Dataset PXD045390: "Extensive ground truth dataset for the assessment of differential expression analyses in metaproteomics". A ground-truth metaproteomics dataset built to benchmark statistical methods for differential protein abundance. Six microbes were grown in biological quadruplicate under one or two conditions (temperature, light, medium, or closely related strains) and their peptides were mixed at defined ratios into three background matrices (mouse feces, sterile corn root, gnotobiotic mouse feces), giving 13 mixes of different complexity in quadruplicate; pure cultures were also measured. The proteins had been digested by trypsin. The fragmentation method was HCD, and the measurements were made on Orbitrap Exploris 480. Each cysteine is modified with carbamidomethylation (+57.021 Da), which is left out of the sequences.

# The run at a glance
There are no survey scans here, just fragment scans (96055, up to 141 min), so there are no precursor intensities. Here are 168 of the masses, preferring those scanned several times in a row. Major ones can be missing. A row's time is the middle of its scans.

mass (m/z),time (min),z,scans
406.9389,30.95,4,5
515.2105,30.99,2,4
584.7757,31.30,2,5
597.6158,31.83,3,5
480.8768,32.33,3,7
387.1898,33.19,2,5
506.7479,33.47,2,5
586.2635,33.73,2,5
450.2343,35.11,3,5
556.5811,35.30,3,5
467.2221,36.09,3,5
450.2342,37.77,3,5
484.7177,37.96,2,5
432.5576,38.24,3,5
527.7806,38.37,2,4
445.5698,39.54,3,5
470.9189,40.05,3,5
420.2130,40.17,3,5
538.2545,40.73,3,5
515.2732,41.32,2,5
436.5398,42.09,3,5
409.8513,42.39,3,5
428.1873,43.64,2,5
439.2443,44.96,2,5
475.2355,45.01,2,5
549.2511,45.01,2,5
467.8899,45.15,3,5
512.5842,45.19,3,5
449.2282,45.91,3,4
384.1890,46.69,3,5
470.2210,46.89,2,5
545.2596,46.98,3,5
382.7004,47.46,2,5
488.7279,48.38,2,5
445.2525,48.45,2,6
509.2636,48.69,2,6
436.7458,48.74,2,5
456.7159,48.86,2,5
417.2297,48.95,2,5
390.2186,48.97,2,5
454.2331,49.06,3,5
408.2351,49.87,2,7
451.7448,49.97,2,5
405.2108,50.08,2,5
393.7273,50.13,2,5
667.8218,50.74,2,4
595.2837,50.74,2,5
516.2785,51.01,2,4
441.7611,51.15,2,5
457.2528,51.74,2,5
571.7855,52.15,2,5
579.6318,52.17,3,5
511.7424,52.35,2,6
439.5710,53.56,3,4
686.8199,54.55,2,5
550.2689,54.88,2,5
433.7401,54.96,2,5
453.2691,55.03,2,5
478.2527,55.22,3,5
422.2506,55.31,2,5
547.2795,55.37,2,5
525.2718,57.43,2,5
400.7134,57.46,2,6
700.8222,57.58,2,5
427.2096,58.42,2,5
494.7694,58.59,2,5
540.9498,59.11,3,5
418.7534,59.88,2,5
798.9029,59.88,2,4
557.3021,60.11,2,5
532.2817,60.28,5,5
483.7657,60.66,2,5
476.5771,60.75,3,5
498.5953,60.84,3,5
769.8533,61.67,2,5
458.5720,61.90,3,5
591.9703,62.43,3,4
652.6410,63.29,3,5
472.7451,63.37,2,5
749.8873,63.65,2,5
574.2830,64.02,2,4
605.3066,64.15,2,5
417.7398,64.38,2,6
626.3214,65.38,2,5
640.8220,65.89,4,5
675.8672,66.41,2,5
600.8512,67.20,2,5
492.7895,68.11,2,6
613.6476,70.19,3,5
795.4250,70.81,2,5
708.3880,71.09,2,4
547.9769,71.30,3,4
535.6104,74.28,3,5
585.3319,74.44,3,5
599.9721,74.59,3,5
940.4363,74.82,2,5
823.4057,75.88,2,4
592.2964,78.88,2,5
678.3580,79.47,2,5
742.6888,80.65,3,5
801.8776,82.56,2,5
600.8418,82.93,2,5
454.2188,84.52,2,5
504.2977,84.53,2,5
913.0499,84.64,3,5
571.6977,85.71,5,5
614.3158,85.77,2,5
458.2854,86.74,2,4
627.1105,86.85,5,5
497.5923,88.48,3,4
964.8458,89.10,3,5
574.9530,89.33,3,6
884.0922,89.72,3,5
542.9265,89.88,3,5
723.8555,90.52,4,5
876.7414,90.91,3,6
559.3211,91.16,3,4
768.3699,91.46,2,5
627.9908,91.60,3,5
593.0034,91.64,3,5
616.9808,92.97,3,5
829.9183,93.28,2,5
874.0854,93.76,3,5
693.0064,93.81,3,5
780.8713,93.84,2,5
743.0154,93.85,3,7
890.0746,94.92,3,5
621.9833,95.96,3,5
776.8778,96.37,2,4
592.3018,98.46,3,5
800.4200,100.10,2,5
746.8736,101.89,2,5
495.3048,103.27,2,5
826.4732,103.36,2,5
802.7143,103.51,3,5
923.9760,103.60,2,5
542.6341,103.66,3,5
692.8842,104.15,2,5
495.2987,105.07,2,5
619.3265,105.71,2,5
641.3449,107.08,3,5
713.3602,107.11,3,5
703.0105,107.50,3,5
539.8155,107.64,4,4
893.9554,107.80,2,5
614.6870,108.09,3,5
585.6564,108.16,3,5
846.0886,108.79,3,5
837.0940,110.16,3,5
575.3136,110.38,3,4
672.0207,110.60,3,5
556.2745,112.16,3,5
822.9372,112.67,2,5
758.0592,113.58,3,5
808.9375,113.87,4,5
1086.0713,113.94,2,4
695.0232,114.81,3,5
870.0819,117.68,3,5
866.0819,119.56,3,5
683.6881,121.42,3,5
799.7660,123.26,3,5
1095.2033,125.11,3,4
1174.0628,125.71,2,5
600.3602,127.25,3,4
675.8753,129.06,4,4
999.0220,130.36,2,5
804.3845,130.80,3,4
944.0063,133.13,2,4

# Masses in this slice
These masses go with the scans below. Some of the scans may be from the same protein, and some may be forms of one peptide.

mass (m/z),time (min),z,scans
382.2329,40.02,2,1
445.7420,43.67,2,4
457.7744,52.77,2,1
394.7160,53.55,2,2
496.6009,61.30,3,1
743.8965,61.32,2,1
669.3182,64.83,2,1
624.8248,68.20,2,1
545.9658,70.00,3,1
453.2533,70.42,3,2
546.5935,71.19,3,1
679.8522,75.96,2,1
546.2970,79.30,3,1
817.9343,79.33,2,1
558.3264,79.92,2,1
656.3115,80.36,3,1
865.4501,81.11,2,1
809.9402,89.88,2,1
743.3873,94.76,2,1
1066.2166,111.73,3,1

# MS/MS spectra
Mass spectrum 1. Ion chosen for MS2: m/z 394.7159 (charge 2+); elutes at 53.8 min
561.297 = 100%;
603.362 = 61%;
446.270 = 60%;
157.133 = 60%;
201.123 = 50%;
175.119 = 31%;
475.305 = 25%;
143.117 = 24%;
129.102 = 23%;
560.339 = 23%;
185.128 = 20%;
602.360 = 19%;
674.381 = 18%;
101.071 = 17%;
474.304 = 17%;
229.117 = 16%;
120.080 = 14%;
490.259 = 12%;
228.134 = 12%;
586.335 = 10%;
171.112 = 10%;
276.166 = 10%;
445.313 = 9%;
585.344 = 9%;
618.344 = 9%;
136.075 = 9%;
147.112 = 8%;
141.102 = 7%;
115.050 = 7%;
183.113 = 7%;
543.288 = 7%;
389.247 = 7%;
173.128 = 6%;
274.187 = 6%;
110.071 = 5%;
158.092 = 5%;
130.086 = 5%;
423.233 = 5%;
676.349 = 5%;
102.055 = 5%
Peak annotations: [(175.119, "y1+ +R"), (276.166, "y2+ +T"), (389.247, "y3+ +L"), (446.270, "y4+ +G"), (561.297, "y5+ +D"), (674.381, "y6+ +L"), (115.050, "b2+ +GG"), (228.134, "b3+ +L"), (158.092, "y1-NH3+"), (543.288, "y5-H2O+")]
ID: GGLDGLTR
Chance of being right: 0.98
Protein: Short-chain dehydrogenase (RL0634, Q1MLM5, Rhizobium johnstonii)

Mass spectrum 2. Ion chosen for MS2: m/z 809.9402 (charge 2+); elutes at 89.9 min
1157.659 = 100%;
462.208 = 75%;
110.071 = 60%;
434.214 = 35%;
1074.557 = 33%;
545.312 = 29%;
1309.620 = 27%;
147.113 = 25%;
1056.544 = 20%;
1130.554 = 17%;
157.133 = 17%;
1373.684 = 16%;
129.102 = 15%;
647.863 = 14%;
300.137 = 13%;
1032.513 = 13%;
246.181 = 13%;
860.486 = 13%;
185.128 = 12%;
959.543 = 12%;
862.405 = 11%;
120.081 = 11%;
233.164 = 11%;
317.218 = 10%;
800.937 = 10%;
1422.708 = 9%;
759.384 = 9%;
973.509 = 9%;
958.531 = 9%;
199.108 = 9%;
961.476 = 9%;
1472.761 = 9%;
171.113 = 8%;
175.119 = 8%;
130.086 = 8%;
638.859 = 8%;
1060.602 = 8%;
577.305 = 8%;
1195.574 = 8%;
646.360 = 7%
Peak annotations: [(147.113, "y1+ +K"), (246.181, "y2+ +V"), (317.218, "y3+ +A"), (545.312, "y5+ +PM"), (646.360, "y6+ +T"), (860.486, "y8+ +TL"), (1060.602, "y10+ +TV"), (1157.659, "y11+ +P"), (647.863, "y12++ +H"), (462.208, "b5+"), (759.384, "b8+ +PTV"), (973.509, "b10+ +TL"), (1074.557, "b11+ +T"), (1373.684, "b14+ +PMA"), (1472.761, "b15+ +V"), (129.102, "y1-H2O+"), (130.086, "y1-NH3+"), (638.859, "y12-H2O++"), (1056.544, "b11-H2O+"), (577.305, "b12-H2O++"), (434.214, "a5+"), (800.937, "precursor-H2O++"), (171.113, "int AV"), (199.108, "int PT"), (300.137, "int PMA"), (110.071, "H immonium")]
ID: AN(-nh3)GVHPTVTLTPMAVK
Chance of being right: 0.70
Protein: Short-chain dehydrogenase (RL0634, Q1MLM5, Rhizobium johnstonii), if the peptide is right

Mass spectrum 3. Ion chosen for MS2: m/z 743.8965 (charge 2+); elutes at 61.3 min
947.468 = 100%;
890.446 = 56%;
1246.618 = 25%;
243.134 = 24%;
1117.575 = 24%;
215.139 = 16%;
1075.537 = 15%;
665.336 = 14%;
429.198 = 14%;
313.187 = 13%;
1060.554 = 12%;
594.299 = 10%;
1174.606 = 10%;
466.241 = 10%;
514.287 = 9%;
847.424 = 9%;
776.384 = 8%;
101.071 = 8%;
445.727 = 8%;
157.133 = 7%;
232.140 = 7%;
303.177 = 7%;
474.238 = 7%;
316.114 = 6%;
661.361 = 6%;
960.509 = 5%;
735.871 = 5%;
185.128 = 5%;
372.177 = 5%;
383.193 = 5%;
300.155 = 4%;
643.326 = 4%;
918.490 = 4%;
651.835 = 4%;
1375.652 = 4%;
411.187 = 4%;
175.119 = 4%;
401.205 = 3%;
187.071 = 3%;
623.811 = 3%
Peak annotations: [(661.361, "y6+"), (776.384, "y7+ +D"), (847.424, "y8+ +A"), (960.509, "y9+ +L"), (1075.537, "y10+ +D"), (1174.606, "y11+ +V"), (651.835, "y12++ +Q"), (185.128, "b2+ +AI"), (313.187, "b3+ +Q"), (643.326, "y12-NH3++"), (157.133, "a2+"), (101.071, "Q immonium")]
ID: AIQVDLADADATRK
Chance of being right: 0.99
Protein: Short-chain dehydrogenase (RL0634, Q1MLM5, Rhizobium johnstonii)
Apparently also in the isolation window: IEEGLGPQAQYAGR/2 at m/z 744.88, with y1+ 175.119, y2+ 232.140, b2+ 243.134, y3+ 303.177, b3+ 372.177, b4+ 429.198, y4+ 466.241, y5+ 594.299, y6+ 665.336, y8+ 890.446, y9+ 947.468, y10+ 1060.554, y11+ 1117.575, y12+ 1246.618, y13+ 1375.652

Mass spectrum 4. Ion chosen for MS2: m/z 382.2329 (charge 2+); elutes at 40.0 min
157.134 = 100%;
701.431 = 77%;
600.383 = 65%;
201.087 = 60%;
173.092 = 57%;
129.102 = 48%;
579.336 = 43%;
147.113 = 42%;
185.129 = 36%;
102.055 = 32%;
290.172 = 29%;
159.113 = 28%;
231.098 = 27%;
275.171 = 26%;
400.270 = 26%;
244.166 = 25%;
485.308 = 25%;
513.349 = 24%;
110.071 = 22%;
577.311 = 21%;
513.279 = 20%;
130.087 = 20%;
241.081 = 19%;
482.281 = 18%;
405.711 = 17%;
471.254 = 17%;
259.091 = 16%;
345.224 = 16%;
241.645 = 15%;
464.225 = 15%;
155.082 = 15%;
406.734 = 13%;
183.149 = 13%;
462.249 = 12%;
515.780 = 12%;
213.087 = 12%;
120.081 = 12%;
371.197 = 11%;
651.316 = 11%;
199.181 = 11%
Peak annotations: [(345.224, "y3+ +GIR"), (482.281, "y4+ +H"), (241.645, "y4++"), (579.336, "y5+ +P"), (290.172, "y5++"), (185.129, "b2+ +IA"), (157.134, "a2+"), (110.071, "H immonium")]
ID: IAPHGIR
Chance of being right: 0.15
Close rivals: LAPHGIR (prob. 0.15)
Protein: Short-chain dehydrogenase (RL0634, Q1MLM5, Rhizobium johnstonii), if the peptide is right

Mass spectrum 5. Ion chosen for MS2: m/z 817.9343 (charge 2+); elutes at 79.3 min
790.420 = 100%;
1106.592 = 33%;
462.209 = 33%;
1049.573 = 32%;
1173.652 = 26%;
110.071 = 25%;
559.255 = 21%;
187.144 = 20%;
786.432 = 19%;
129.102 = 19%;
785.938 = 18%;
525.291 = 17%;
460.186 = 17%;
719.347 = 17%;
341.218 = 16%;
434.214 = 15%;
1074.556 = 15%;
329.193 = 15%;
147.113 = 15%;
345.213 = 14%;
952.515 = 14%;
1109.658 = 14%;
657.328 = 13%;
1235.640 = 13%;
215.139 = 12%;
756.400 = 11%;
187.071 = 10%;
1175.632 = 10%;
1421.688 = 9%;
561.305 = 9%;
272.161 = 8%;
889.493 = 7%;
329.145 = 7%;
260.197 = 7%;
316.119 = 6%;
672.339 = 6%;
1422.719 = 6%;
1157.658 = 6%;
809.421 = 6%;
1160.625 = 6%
Peak annotations: [(147.113, "y1+ +K"), (561.305, "y5+"), (1173.652, "y11+"), (462.209, "b5+"), (1074.556, "b11+"), (129.102, "y1-H2O+"), (1109.658, "y11-CH4SO+"), (434.214, "a5+"), (809.421, "precursor-NH3++"), (110.071, "H immonium")]
ID: AN(-nh3)GVHPTVTLTPM(ox)AVK
Chance of being right: 0.35
Protein: Short-chain dehydrogenase (RL0634, Q1MLM5, Rhizobium johnstonii), if the peptide is right

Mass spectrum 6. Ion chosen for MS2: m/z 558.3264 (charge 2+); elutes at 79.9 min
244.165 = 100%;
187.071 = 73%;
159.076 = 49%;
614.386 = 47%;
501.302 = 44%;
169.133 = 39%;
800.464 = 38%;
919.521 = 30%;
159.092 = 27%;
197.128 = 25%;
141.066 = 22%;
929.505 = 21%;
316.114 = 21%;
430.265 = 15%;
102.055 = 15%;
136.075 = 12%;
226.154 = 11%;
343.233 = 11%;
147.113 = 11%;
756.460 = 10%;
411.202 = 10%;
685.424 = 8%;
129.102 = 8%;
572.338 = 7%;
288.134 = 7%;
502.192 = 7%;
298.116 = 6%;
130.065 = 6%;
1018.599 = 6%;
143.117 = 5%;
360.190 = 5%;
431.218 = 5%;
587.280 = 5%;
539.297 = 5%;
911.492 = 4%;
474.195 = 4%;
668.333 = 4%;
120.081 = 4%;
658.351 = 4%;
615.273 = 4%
Peak annotations: [(147.113, "y1+ +K"), (244.165, "y2+ +P"), (572.338, "y6+"), (685.424, "y7+ +L"), (756.460, "y8+ +A"), (919.521, "y9+ +Y"), (1018.599, "y10+ +V"), (197.128, "b2+ +PV"), (360.190, "b3+ +Y"), (658.351, "b7+"), (129.102, "y1-H2O+"), (226.154, "y2-H2O+"), (169.133, "a2+"), (136.075, "Y immonium")]
ID: PVYALGGLTPK
Chance of being right: 0.99
Protein: Conserved hypothetical hexapeptide repeat protein (RL3170, Q1MEG9, Rhizobium johnstonii)
Apparently also in the isolation window: GEEWLASVPK/2 at m/z 558.29, with b2+ 187.071, b3+ 316.114, y3+ 343.233, y4+ 430.265, y5+ 501.302, b4+ 502.192, y6+ 614.386, b5+ 615.273, y7+ 800.464, y8+ 929.505

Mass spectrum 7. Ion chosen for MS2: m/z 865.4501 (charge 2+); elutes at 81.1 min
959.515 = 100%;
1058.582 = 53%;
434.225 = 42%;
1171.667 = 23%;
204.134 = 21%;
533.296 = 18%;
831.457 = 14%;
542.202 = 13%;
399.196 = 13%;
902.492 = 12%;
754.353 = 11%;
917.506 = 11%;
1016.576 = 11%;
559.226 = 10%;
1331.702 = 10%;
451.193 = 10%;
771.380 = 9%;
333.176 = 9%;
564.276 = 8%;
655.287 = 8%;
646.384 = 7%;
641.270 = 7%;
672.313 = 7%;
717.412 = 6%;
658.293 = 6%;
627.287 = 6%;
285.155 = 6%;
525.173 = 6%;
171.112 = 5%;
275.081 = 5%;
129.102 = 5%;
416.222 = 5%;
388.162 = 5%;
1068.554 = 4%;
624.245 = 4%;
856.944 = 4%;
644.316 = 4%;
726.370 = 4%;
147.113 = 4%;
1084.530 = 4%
Peak annotations: [(147.113, "y1+ +K"), (204.134, "y2+ +G"), (333.176, "y3+ +E"), (434.225, "y4+ +T"), (533.296, "y5+ +V"), (717.412, "y7+ +AL"), (831.457, "y8+ +N"), (902.492, "y9+ +A"), (959.515, "y10+ +G"), (1058.582, "y11+ +V"), (1171.667, "y12+ +L"), (1331.702, "y13+ +C"), (171.112, "b2+ +IG"), (285.155, "b3+ +N"), (399.196, "b4+ +N"), (559.226, "b5+ +C"), (672.313, "b6+ +L"), (771.380, "b7+ +V"), (1084.530, "b11+"), (129.102, "y1-H2O+"), (542.202, "b5-NH3+"), (655.287, "b6-NH3+"), (754.353, "b7-NH3+"), (644.316, "a6+"), (275.081, "int NC"), (388.162, "int NCL")]
ID: IGNNCLVGANALVTEGK
Chance of being right: 0.99
Protein: Conserved hypothetical hexapeptide repeat protein (RL3170, Q1MEG9, Rhizobium johnstonii)

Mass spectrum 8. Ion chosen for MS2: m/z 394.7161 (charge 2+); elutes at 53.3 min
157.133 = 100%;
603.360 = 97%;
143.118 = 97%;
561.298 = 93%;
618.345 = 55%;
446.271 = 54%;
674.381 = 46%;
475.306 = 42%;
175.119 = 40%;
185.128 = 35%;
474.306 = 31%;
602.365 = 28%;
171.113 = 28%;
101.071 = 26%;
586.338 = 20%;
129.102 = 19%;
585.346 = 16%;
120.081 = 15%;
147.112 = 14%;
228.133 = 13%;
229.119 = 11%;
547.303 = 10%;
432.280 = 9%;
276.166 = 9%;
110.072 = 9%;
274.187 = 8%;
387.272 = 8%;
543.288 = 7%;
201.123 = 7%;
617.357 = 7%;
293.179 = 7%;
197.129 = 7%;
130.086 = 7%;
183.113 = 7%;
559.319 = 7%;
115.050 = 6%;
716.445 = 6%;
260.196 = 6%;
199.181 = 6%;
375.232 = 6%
Same precursor as scan 1 and at about the same time. Recurring here: that scan's b2+, b3+, y1+, y2+, y4+, y5+ and y6+.
Peak annotations: [(175.119, "y1+ +R"), (276.166, "y2+ +T"), (446.271, "y4+ +GL"), (561.298, "y5+ +D"), (674.381, "y6+ +L"), (115.050, "b2+ +GG"), (228.133, "b3+ +L"), (543.288, "y5-H2O+")]
ID: GGLDGLTR
Chance of being right: 0.95
Protein: Short-chain dehydrogenase (RL0634, Q1MLM5, Rhizobium johnstonii)

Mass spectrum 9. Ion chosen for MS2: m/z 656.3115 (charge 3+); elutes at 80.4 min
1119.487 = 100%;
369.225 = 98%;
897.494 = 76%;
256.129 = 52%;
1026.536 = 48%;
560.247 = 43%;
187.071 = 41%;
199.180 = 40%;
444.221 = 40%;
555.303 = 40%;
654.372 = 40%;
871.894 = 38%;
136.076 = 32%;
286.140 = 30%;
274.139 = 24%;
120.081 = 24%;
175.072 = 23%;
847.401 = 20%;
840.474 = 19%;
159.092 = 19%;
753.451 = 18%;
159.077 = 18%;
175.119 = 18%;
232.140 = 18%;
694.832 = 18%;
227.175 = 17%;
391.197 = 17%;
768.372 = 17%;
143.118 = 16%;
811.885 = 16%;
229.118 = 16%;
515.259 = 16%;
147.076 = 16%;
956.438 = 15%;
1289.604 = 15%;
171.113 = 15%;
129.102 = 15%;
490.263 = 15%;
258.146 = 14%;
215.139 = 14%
Peak annotations: [(1119.487, "y10+"), (560.247, "y10++"), (1289.604, "y12+ +GI"), (694.832, "y13++ +V"), (768.372, "y14++ +F"), (811.885, "y15++ +S"), (847.401, "y16++ +A"), (175.072, "b2+ +SS"), (274.139, "b3+ +V"), (129.102, "y1-H2O+"), (256.129, "b3-H2O+"), (147.076, "a2+"), (258.146, "int SVA"), (391.197, "int SFVG"), (120.081, "F immonium"), (136.076, "Y immonium")]
ID: SSVASFVGIPDHAAYCASK
Chance of being right: 0.90
Protein: Short-chain dehydrogenase (RL0634, Q1MLM5, Rhizobium johnstonii)

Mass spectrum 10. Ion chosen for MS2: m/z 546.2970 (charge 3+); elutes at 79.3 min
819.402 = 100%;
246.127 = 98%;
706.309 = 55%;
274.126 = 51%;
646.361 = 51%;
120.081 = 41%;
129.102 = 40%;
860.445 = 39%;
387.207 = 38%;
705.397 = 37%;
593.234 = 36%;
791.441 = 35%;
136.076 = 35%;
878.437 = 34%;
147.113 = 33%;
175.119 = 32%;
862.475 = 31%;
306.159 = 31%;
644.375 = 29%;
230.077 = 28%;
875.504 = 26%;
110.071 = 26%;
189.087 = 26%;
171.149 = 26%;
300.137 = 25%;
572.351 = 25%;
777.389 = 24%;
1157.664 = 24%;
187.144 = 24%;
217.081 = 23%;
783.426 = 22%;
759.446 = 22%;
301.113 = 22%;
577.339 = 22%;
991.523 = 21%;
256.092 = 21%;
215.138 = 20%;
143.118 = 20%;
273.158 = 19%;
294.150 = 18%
Peak annotations: [(147.113, "y1+ +K"), (273.158, "y5++"), (646.361, "y6+ +T"), (759.446, "y7+ +L"), (1157.664, "y11+"), (783.426, "y15++"), (777.389, "b8+"), (878.437, "b9+ +T"), (991.523, "b10+ +L"), (129.102, "y1-H2O+"), (300.137, "int PMA"), (110.071, "H immonium")]
ID: AN(deam)GVHPTVTLTPMAVK
Chance of being right: 0.90
Protein: Short-chain dehydrogenase (RL0634, Q1MLM5, Rhizobium johnstonii)

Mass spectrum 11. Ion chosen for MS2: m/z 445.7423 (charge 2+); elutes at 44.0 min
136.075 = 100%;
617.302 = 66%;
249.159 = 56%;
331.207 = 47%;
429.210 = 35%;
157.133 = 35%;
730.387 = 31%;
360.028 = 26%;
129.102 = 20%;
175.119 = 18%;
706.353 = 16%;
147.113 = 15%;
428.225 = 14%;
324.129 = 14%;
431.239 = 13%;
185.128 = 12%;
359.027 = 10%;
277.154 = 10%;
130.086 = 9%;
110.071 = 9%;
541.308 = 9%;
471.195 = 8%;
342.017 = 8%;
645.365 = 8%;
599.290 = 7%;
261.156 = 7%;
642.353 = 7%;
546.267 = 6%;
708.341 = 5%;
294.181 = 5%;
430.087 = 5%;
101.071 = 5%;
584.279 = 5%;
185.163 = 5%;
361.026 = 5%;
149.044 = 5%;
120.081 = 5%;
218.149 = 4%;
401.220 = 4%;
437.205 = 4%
Peak annotations: [(147.113, "y1+ +K"), (218.149, "y2+ +A"), (429.210, "b5+"), (129.102, "y1-H2O+"), (130.086, "y1-NH3+")]
ID: AKGGDKDAK picked at isotope +1
Chance of being right: 0.55
Close rivals: ALNM(ox)AINK (prob. 0.15)
Protein: Ribosome-binding ATPase YchF (ychF, P0ABU3, Escherichia coli), if the peptide is right

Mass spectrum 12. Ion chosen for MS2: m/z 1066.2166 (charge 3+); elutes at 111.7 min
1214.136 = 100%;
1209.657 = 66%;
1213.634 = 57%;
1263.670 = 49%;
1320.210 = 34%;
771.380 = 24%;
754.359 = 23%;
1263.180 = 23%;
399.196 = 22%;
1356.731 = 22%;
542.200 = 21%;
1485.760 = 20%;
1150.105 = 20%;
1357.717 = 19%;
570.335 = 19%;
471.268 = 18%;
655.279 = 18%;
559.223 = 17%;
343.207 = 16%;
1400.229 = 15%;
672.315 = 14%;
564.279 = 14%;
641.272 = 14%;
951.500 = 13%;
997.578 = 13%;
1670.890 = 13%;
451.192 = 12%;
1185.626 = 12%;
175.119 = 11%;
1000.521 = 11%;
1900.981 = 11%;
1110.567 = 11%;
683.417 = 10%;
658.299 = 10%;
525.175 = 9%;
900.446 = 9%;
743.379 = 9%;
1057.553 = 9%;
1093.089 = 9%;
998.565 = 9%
Against scan 7, this peptide measures about 1466.74 Da heavier. Shared peaks include scan 7's b4+, b5+, b6+ and b7+. Moved by the same mass: that scan's y2+ to 1670.890 (y16+ here), y4+ to 1900.981 (y18+ here).
Peak annotations: [(175.119, "y1+ +R"), (343.207, "y3+ +PA"), (471.268, "y5+ +GA"), (570.335, "y6+ +V"), (683.417, "y7+ +I"), (997.578, "y10+ +NSL"), (1209.657, "y12+ +PD"), (1356.731, "y13+ +F"), (1485.760, "y14+ +E"), (743.379, "y14++"), (1670.890, "y16+ +GK"), (1900.981, "y18+ +TE"), (1000.521, "y19++ +V"), (1213.634, "y24++"), (1263.180, "y25++ +V"), (399.196, "b4+"), (559.223, "b5+ +C"), (672.315, "b6+ +L"), (771.380, "b7+ +V"), (542.200, "b5-NH3+"), (655.279, "b6-NH3+"), (754.359, "b7-NH3+"), (1214.136, "y24++ isotope")]
ID: IGNNCLVGANALVTEGKEFPDNSLIVGAPAR
Chance of being right: 0.99
Protein: Conserved hypothetical hexapeptide repeat protein (RL3170, Q1MEG9, Rhizobium johnstonii)

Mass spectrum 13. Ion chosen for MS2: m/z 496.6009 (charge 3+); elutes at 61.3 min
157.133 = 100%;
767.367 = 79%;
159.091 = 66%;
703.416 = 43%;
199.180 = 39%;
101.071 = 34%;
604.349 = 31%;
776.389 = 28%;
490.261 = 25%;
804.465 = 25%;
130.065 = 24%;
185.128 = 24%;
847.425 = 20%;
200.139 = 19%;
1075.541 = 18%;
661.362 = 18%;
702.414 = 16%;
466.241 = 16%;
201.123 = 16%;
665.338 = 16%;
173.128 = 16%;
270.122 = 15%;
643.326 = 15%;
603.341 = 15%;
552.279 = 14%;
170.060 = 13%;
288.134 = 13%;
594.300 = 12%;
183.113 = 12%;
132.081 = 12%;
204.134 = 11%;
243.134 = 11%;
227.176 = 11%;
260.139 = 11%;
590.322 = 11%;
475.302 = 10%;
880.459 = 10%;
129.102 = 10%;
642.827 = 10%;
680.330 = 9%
Peak annotations: [(475.302, "y4+"), (590.322, "y5+ +D"), (661.362, "y6+ +A"), (776.389, "y7+ +D"), (847.425, "y8+ +A"), (1075.541, "y10+ +DL"), (185.128, "b2+ +AI"), (129.102, "y1-H2O+"), (642.827, "y12-H2O++"), (643.326, "y12-NH3++"), (157.133, "a2+"), (490.261, "precursor-H2O+++"), (101.071, "Q immonium")]
ID: AIQVDLADADATRK picked at isotope +1
Chance of being right: 0.99
Protein: Short-chain dehydrogenase (RL0634, Q1MLM5, Rhizobium johnstonii)

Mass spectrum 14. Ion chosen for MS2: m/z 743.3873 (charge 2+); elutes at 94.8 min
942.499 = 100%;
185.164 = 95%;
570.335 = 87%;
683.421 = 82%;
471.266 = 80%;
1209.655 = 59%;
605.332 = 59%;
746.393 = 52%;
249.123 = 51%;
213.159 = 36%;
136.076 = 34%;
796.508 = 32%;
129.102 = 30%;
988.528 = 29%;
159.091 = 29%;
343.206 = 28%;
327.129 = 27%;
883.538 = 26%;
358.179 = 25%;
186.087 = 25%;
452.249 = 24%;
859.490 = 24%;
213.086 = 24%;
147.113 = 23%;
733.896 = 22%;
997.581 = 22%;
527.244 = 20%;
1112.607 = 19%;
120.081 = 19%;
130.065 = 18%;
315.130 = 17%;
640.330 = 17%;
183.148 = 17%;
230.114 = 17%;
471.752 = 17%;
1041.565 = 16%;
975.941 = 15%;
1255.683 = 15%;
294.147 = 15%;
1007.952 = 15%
Relative to scan 12, the neutral mass is about 1710.87 Da lighter. Shared peaks include that scan's y3+, y5+, y6+, y7+, y10+ and y12+.
Peak annotations: [(343.206, "y3+ +PAR"), (471.266, "y5+ +GA"), (570.335, "y6+ +V"), (683.421, "y7+ +I"), (796.508, "y8+ +L"), (883.538, "y9+ +S"), (997.581, "y10+ +N"), (1112.607, "y11+ +D"), (1209.655, "y12+ +P"), (605.332, "y12++"), (249.123, "a2+"), (185.164, "int IV-CO"), (213.086, "int PD"), (213.159, "int IV"), (327.129, "int PDN"), (527.244, "int PDNSL"), (640.330, "int PDNSLI"), (120.081, "F immonium")]
ID: EFPDNSLIVGAPAR
Chance of being right: 0.99
Protein: Conserved hypothetical hexapeptide repeat protein (RL3170, Q1MEG9, Rhizobium johnstonii)

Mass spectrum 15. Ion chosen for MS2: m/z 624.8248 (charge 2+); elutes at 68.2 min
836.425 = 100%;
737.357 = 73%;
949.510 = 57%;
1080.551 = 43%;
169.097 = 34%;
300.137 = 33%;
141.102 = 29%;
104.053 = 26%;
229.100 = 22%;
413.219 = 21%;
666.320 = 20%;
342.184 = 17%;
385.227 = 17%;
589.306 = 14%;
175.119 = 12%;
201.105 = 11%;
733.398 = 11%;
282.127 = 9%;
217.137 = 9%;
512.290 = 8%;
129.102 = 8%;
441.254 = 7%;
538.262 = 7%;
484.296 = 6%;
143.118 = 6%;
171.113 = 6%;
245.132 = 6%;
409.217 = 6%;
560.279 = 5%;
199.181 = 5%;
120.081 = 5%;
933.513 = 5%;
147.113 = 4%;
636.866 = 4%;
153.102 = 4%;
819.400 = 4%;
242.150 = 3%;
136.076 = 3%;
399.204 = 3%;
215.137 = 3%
Peak annotations: [(175.119, "y1+ +R"), (409.217, "y3+ +YA"), (538.262, "y4+ +E"), (666.320, "y5+ +Q"), (737.357, "y6+ +A"), (836.425, "y7+ +V"), (949.510, "y8+ +I"), (1080.551, "y9+ +M"), (589.306, "y10++ +P"), (169.097, "b2+ +AP"), (300.137, "b3+ +M"), (413.219, "b4+ +I"), (512.290, "b5+ +V"), (819.400, "y7-NH3+"), (282.127, "b3-H2O+"), (141.102, "a2+"), (385.227, "a4+"), (484.296, "a5+"), (143.118, "int VA-CO"), (171.113, "int VA"), (201.105, "int PM-CO"), (217.137, "int MI-CO"), (229.100, "int PM"), (245.132, "int MI"), (342.184, "int PMI"), (441.254, "int PMIV"), (104.053, "M immonium"), (136.076, "Y immonium")]
ID: APMIVAQEYAR
Chance of being right: 0.50
Close rivals: APMLVAQEYAR (prob. 0.50)
Protein: Short-chain dehydrogenase (RL0634, Q1MLM5, Rhizobium johnstonii)

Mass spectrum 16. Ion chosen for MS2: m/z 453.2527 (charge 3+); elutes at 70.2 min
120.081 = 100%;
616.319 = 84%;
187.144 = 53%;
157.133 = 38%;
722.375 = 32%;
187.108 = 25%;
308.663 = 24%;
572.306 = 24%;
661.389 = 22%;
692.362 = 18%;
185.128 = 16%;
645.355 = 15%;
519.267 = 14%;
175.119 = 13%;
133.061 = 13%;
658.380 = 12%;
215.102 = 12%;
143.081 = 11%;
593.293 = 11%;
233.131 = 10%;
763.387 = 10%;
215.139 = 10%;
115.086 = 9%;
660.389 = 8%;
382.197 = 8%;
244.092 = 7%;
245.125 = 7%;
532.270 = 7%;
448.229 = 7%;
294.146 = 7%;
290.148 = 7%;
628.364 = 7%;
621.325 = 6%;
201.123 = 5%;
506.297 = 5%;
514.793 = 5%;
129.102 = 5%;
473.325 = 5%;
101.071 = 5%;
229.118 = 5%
Peak annotations: [(175.119, "y1+ +R"), (514.793, "y9++"), (572.306, "y10++ +D"), (215.139, "b2+ +TL"), (187.144, "a2+")]
ID: TLDEAAIEAIRR
Chance of being right: 0.90
Protein: Conserved hypothetical hexapeptide repeat protein (RL3170, Q1MEG9, Rhizobium johnstonii)

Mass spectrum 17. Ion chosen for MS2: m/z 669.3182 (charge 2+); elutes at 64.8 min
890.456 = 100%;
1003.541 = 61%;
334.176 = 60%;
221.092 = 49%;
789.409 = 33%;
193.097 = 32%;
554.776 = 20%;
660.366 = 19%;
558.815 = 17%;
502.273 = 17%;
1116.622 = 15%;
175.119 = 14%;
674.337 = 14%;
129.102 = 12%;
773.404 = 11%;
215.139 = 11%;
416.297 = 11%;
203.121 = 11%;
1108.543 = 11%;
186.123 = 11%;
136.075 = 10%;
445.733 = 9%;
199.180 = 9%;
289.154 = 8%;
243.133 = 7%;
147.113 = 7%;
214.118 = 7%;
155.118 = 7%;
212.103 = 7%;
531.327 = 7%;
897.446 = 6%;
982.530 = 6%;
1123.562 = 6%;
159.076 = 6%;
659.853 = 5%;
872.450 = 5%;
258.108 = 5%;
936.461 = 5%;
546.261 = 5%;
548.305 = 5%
Peak annotations: [(175.119, "y1+ +R"), (674.337, "y5+"), (773.404, "y6+ +V"), (936.461, "y7+ +Y"), (159.076, "b2+ +SA"), (136.075, "Y immonium")]
ID: SAENYVANWQR
Chance of being right: 0.90
Protein: Conserved hypothetical hexapeptide repeat protein (RL3170, Q1MEG9, Rhizobium johnstonii)
Apparently also in the isolation window: GYLLTEEDKLR/2 at m/z 668.86, with b2+ 221.092, b3+ 334.176, y3+ 416.297, y4+ 531.327, b5+ 548.305, y5+ 660.366, y6+ 789.409, y7+ 890.456, y8+ 1003.541, y9+ 1116.622

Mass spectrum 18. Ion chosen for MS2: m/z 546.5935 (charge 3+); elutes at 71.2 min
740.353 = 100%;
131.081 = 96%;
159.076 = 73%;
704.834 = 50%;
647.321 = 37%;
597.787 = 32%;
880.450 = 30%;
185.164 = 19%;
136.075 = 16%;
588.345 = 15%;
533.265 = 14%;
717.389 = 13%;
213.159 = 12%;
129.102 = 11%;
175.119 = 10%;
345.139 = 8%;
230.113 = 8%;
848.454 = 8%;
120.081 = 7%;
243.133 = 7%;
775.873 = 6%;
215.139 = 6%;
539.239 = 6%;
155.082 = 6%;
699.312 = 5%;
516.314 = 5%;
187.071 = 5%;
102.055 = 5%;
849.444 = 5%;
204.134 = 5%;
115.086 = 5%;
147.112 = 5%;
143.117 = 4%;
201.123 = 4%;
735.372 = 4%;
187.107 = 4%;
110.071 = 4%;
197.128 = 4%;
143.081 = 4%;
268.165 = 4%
Peak annotations: [(175.119, "y1+ +R"), (539.239, "y4+ +FGC"), (533.265, "y9++"), (597.787, "y10++ +E"), (647.321, "y11++ +V"), (704.834, "y12++ +D"), (740.353, "y13++ +A"), (775.873, "y14++ +A"), (159.076, "b2+ +SA"), (230.113, "b3+ +A"), (345.139, "b4+ +D"), (131.081, "a2+"), (115.086, "int AA-CO"), (143.081, "int AA"), (187.071, "int AD"), (102.055, "E immonium"), (120.081, "F immonium")]
ID: SAADVEALRGEFGCR
Chance of being right: 0.99
Protein: Short-chain dehydrogenase (RL0634, Q1MLM5, Rhizobium johnstonii)

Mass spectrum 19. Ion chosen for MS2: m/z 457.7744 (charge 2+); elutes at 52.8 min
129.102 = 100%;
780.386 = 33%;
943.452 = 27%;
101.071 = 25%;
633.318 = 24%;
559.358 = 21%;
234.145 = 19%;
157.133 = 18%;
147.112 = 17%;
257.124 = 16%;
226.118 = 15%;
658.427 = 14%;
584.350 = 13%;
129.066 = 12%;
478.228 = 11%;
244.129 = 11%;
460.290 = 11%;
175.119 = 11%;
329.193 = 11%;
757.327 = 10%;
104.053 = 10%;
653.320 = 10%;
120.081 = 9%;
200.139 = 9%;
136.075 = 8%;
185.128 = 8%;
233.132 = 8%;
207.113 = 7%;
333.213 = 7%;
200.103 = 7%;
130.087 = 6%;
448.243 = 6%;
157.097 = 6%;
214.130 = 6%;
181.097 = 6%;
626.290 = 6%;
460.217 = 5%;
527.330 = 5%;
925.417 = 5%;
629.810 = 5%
Peak annotations: [(175.119, "y1+ +R"), (460.290, "y4+ +ALT"), (559.358, "y5+ +V"), (658.427, "y6+ +V"), (129.066, "b2+ +GA"), (257.124, "b3+ +Q"), (101.071, "a2+")]
ID: GAQVVALTR
Chance of being right: 0.99
Protein: Short-chain dehydrogenase (RL0634, Q1MLM5, Rhizobium johnstonii)
Apparently also in the isolation window: IADKYFGQDVSK/3 at m/z 457.57, with y1+ 147.112, b2+ 185.128, y2+ 234.145, y3+ 333.213, y4+ 448.243, y6+ 633.318, y7+ 780.386, y8+ 943.452

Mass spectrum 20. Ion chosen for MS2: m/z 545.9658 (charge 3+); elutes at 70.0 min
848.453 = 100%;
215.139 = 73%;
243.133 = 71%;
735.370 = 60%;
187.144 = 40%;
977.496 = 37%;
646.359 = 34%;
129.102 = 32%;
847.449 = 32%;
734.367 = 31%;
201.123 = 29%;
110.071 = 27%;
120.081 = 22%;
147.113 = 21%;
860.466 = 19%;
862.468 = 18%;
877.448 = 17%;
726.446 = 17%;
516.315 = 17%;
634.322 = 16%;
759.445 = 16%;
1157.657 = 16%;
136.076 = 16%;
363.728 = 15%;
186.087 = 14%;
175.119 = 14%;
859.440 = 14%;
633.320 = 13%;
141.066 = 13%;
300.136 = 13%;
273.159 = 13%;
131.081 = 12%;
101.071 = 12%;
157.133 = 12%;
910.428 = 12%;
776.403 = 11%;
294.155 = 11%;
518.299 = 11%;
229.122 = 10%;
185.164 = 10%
Against scan 10, this peptide measures about 0.99 Da lighter. The peaks in common include scan 10's y1+, y5++, y6+, y7+ and y11+. Shifted by that mass: that scan's b8+ to 776.403, b9+ to 877.448.
Peak annotations: [(147.113, "y1+ +K"), (273.159, "y5++"), (646.359, "y6+ +T"), (759.445, "y7+ +L"), (1157.657, "y11+"), (186.087, "b2+ +AN"), (776.403, "b8+"), (877.448, "b9+ +T"), (129.102, "y1-H2O+"), (859.440, "b9-H2O+"), (110.071, "H immonium")]
ID: ANGVHPTVTLTPMAVK
Chance of being right: 0.90
Protein: Short-chain dehydrogenase (RL0634, Q1MLM5, Rhizobium johnstonii)

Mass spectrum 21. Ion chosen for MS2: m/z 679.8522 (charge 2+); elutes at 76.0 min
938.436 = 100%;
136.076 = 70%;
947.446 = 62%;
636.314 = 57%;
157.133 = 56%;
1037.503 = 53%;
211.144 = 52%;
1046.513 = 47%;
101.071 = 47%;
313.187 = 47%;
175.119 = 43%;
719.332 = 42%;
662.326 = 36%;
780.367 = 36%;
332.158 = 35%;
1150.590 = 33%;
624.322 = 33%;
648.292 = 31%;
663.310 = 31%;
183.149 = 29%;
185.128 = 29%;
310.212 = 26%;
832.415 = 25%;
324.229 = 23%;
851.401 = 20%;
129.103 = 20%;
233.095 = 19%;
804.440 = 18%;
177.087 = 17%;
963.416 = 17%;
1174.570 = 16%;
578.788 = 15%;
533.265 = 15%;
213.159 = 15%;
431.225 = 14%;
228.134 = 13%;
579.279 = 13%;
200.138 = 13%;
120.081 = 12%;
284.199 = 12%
Against scan 3, this peptide measures about 128.09 Da lighter. Shared peaks include scan 3's b2+ and b3+. Moved by the same mass: scan 3's y6+ to 533.265 (y5+ here), y7+ to 648.292 (y6+ here), y8+ to 719.332 (y7+ here), y9+ to 832.415 (y8+ here), y10+ to 947.446 (y9+ here).
Peak annotations: [(175.119, "y1+ +R"), (533.265, "y5+"), (648.292, "y6+ +D"), (719.332, "y7+ +A"), (832.415, "y8+ +L"), (947.446, "y9+ +D"), (1046.513, "y10+ +V"), (1174.570, "y11+ +Q"), (185.128, "b2+ +AI"), (313.187, "b3+ +Q"), (578.788, "y11-H2O++"), (579.279, "y11-NH3++"), (157.133, "a2+"), (101.071, "Q immonium")]
ID: AIQVDLADADATR
Chance of being right: 0.99
Protein: Short-chain dehydrogenase (RL0634, Q1MLM5, Rhizobium johnstonii)

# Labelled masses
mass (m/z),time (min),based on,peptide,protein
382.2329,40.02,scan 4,IAPHGIR (only a guess),"Short-chain dehydrogenase (Q1MLM5), if the peptide is right"
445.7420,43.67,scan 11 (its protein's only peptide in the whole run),AKGGDKDAK picked at isotope +1 (uncertain),"ychF, if the peptide is right (rests on one peptide)"
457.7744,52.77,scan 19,GAQVVALTR,Short-chain dehydrogenase (Q1MLM5)
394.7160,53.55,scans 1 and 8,GGLDGLTR,Short-chain dehydrogenase (Q1MLM5)
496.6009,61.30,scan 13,AIQVDLADADATRK picked at isotope +1,Short-chain dehydrogenase (Q1MLM5)
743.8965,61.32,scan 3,AIQVDLADADATRK,Short-chain dehydrogenase (Q1MLM5)
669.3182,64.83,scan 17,SAENYVANWQR,Conserved hypothetical hexapeptide repeat protein (Q1MEG9)
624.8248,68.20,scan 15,APMIVAQEYAR (I or L uncertain),Short-chain dehydrogenase (Q1MLM5)
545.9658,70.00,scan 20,ANGVHPTVTLTPMAVK,Short-chain dehydrogenase (Q1MLM5)
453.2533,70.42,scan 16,TLDEAAIEAIRR,Conserved hypothetical hexapeptide repeat protein (Q1MEG9)
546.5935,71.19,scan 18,SAADVEALRGEFGCR,Short-chain dehydrogenase (Q1MLM5)
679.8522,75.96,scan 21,AIQVDLADADATR,Short-chain dehydrogenase (Q1MLM5)
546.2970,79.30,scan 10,AN(deam)GVHPTVTLTPMAVK,Short-chain dehydrogenase (Q1MLM5)
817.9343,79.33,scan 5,AN(-nh3)GVHPTVTLTPM(ox)AVK (only a guess),"Short-chain dehydrogenase (Q1MLM5), if the peptide is right"
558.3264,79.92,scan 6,PVYALGGLTPK,Conserved hypothetical hexapeptide repeat protein (Q1MEG9)
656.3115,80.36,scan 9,SSVASFVGIPDHAAYCASK,Short-chain dehydrogenase (Q1MLM5)
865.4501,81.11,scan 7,IGNNCLVGANALVTEGK,Conserved hypothetical hexapeptide repeat protein (Q1MEG9)
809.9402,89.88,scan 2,AN(-nh3)GVHPTVTLTPMAVK (uncertain),"Short-chain dehydrogenase (Q1MLM5), if the peptide is right"
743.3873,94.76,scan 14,EFPDNSLIVGAPAR,Conserved hypothetical hexapeptide repeat protein (Q1MEG9)
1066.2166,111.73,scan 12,IGNNCLVGANALVTEGKEFPDNSLIVGAPAR,Conserved hypothetical hexapeptide repeat protein (Q1MEG9)

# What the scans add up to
- Scans 1, 3, 8, 9, 10, 13, 15, 18, 19, 20 and 21: 8 peptides of Short-chain dehydrogenase (RL0634, Q1MLM5, Rhizobium johnstonii). These scans cover residues 29-66, 107-117, 132-158 and 171-186 of its 241 residues. Scans 2, 4 and 5 may belong here too.
- Scans 6, 7, 12, 14, 16 and 17: 6 peptides of Conserved hypothetical hexapeptide repeat protein (RL3170, Q1MEG9, Rhizobium johnstonii). These scans cover residues 2-12, 111-141 and 145-167 of its 176 residues.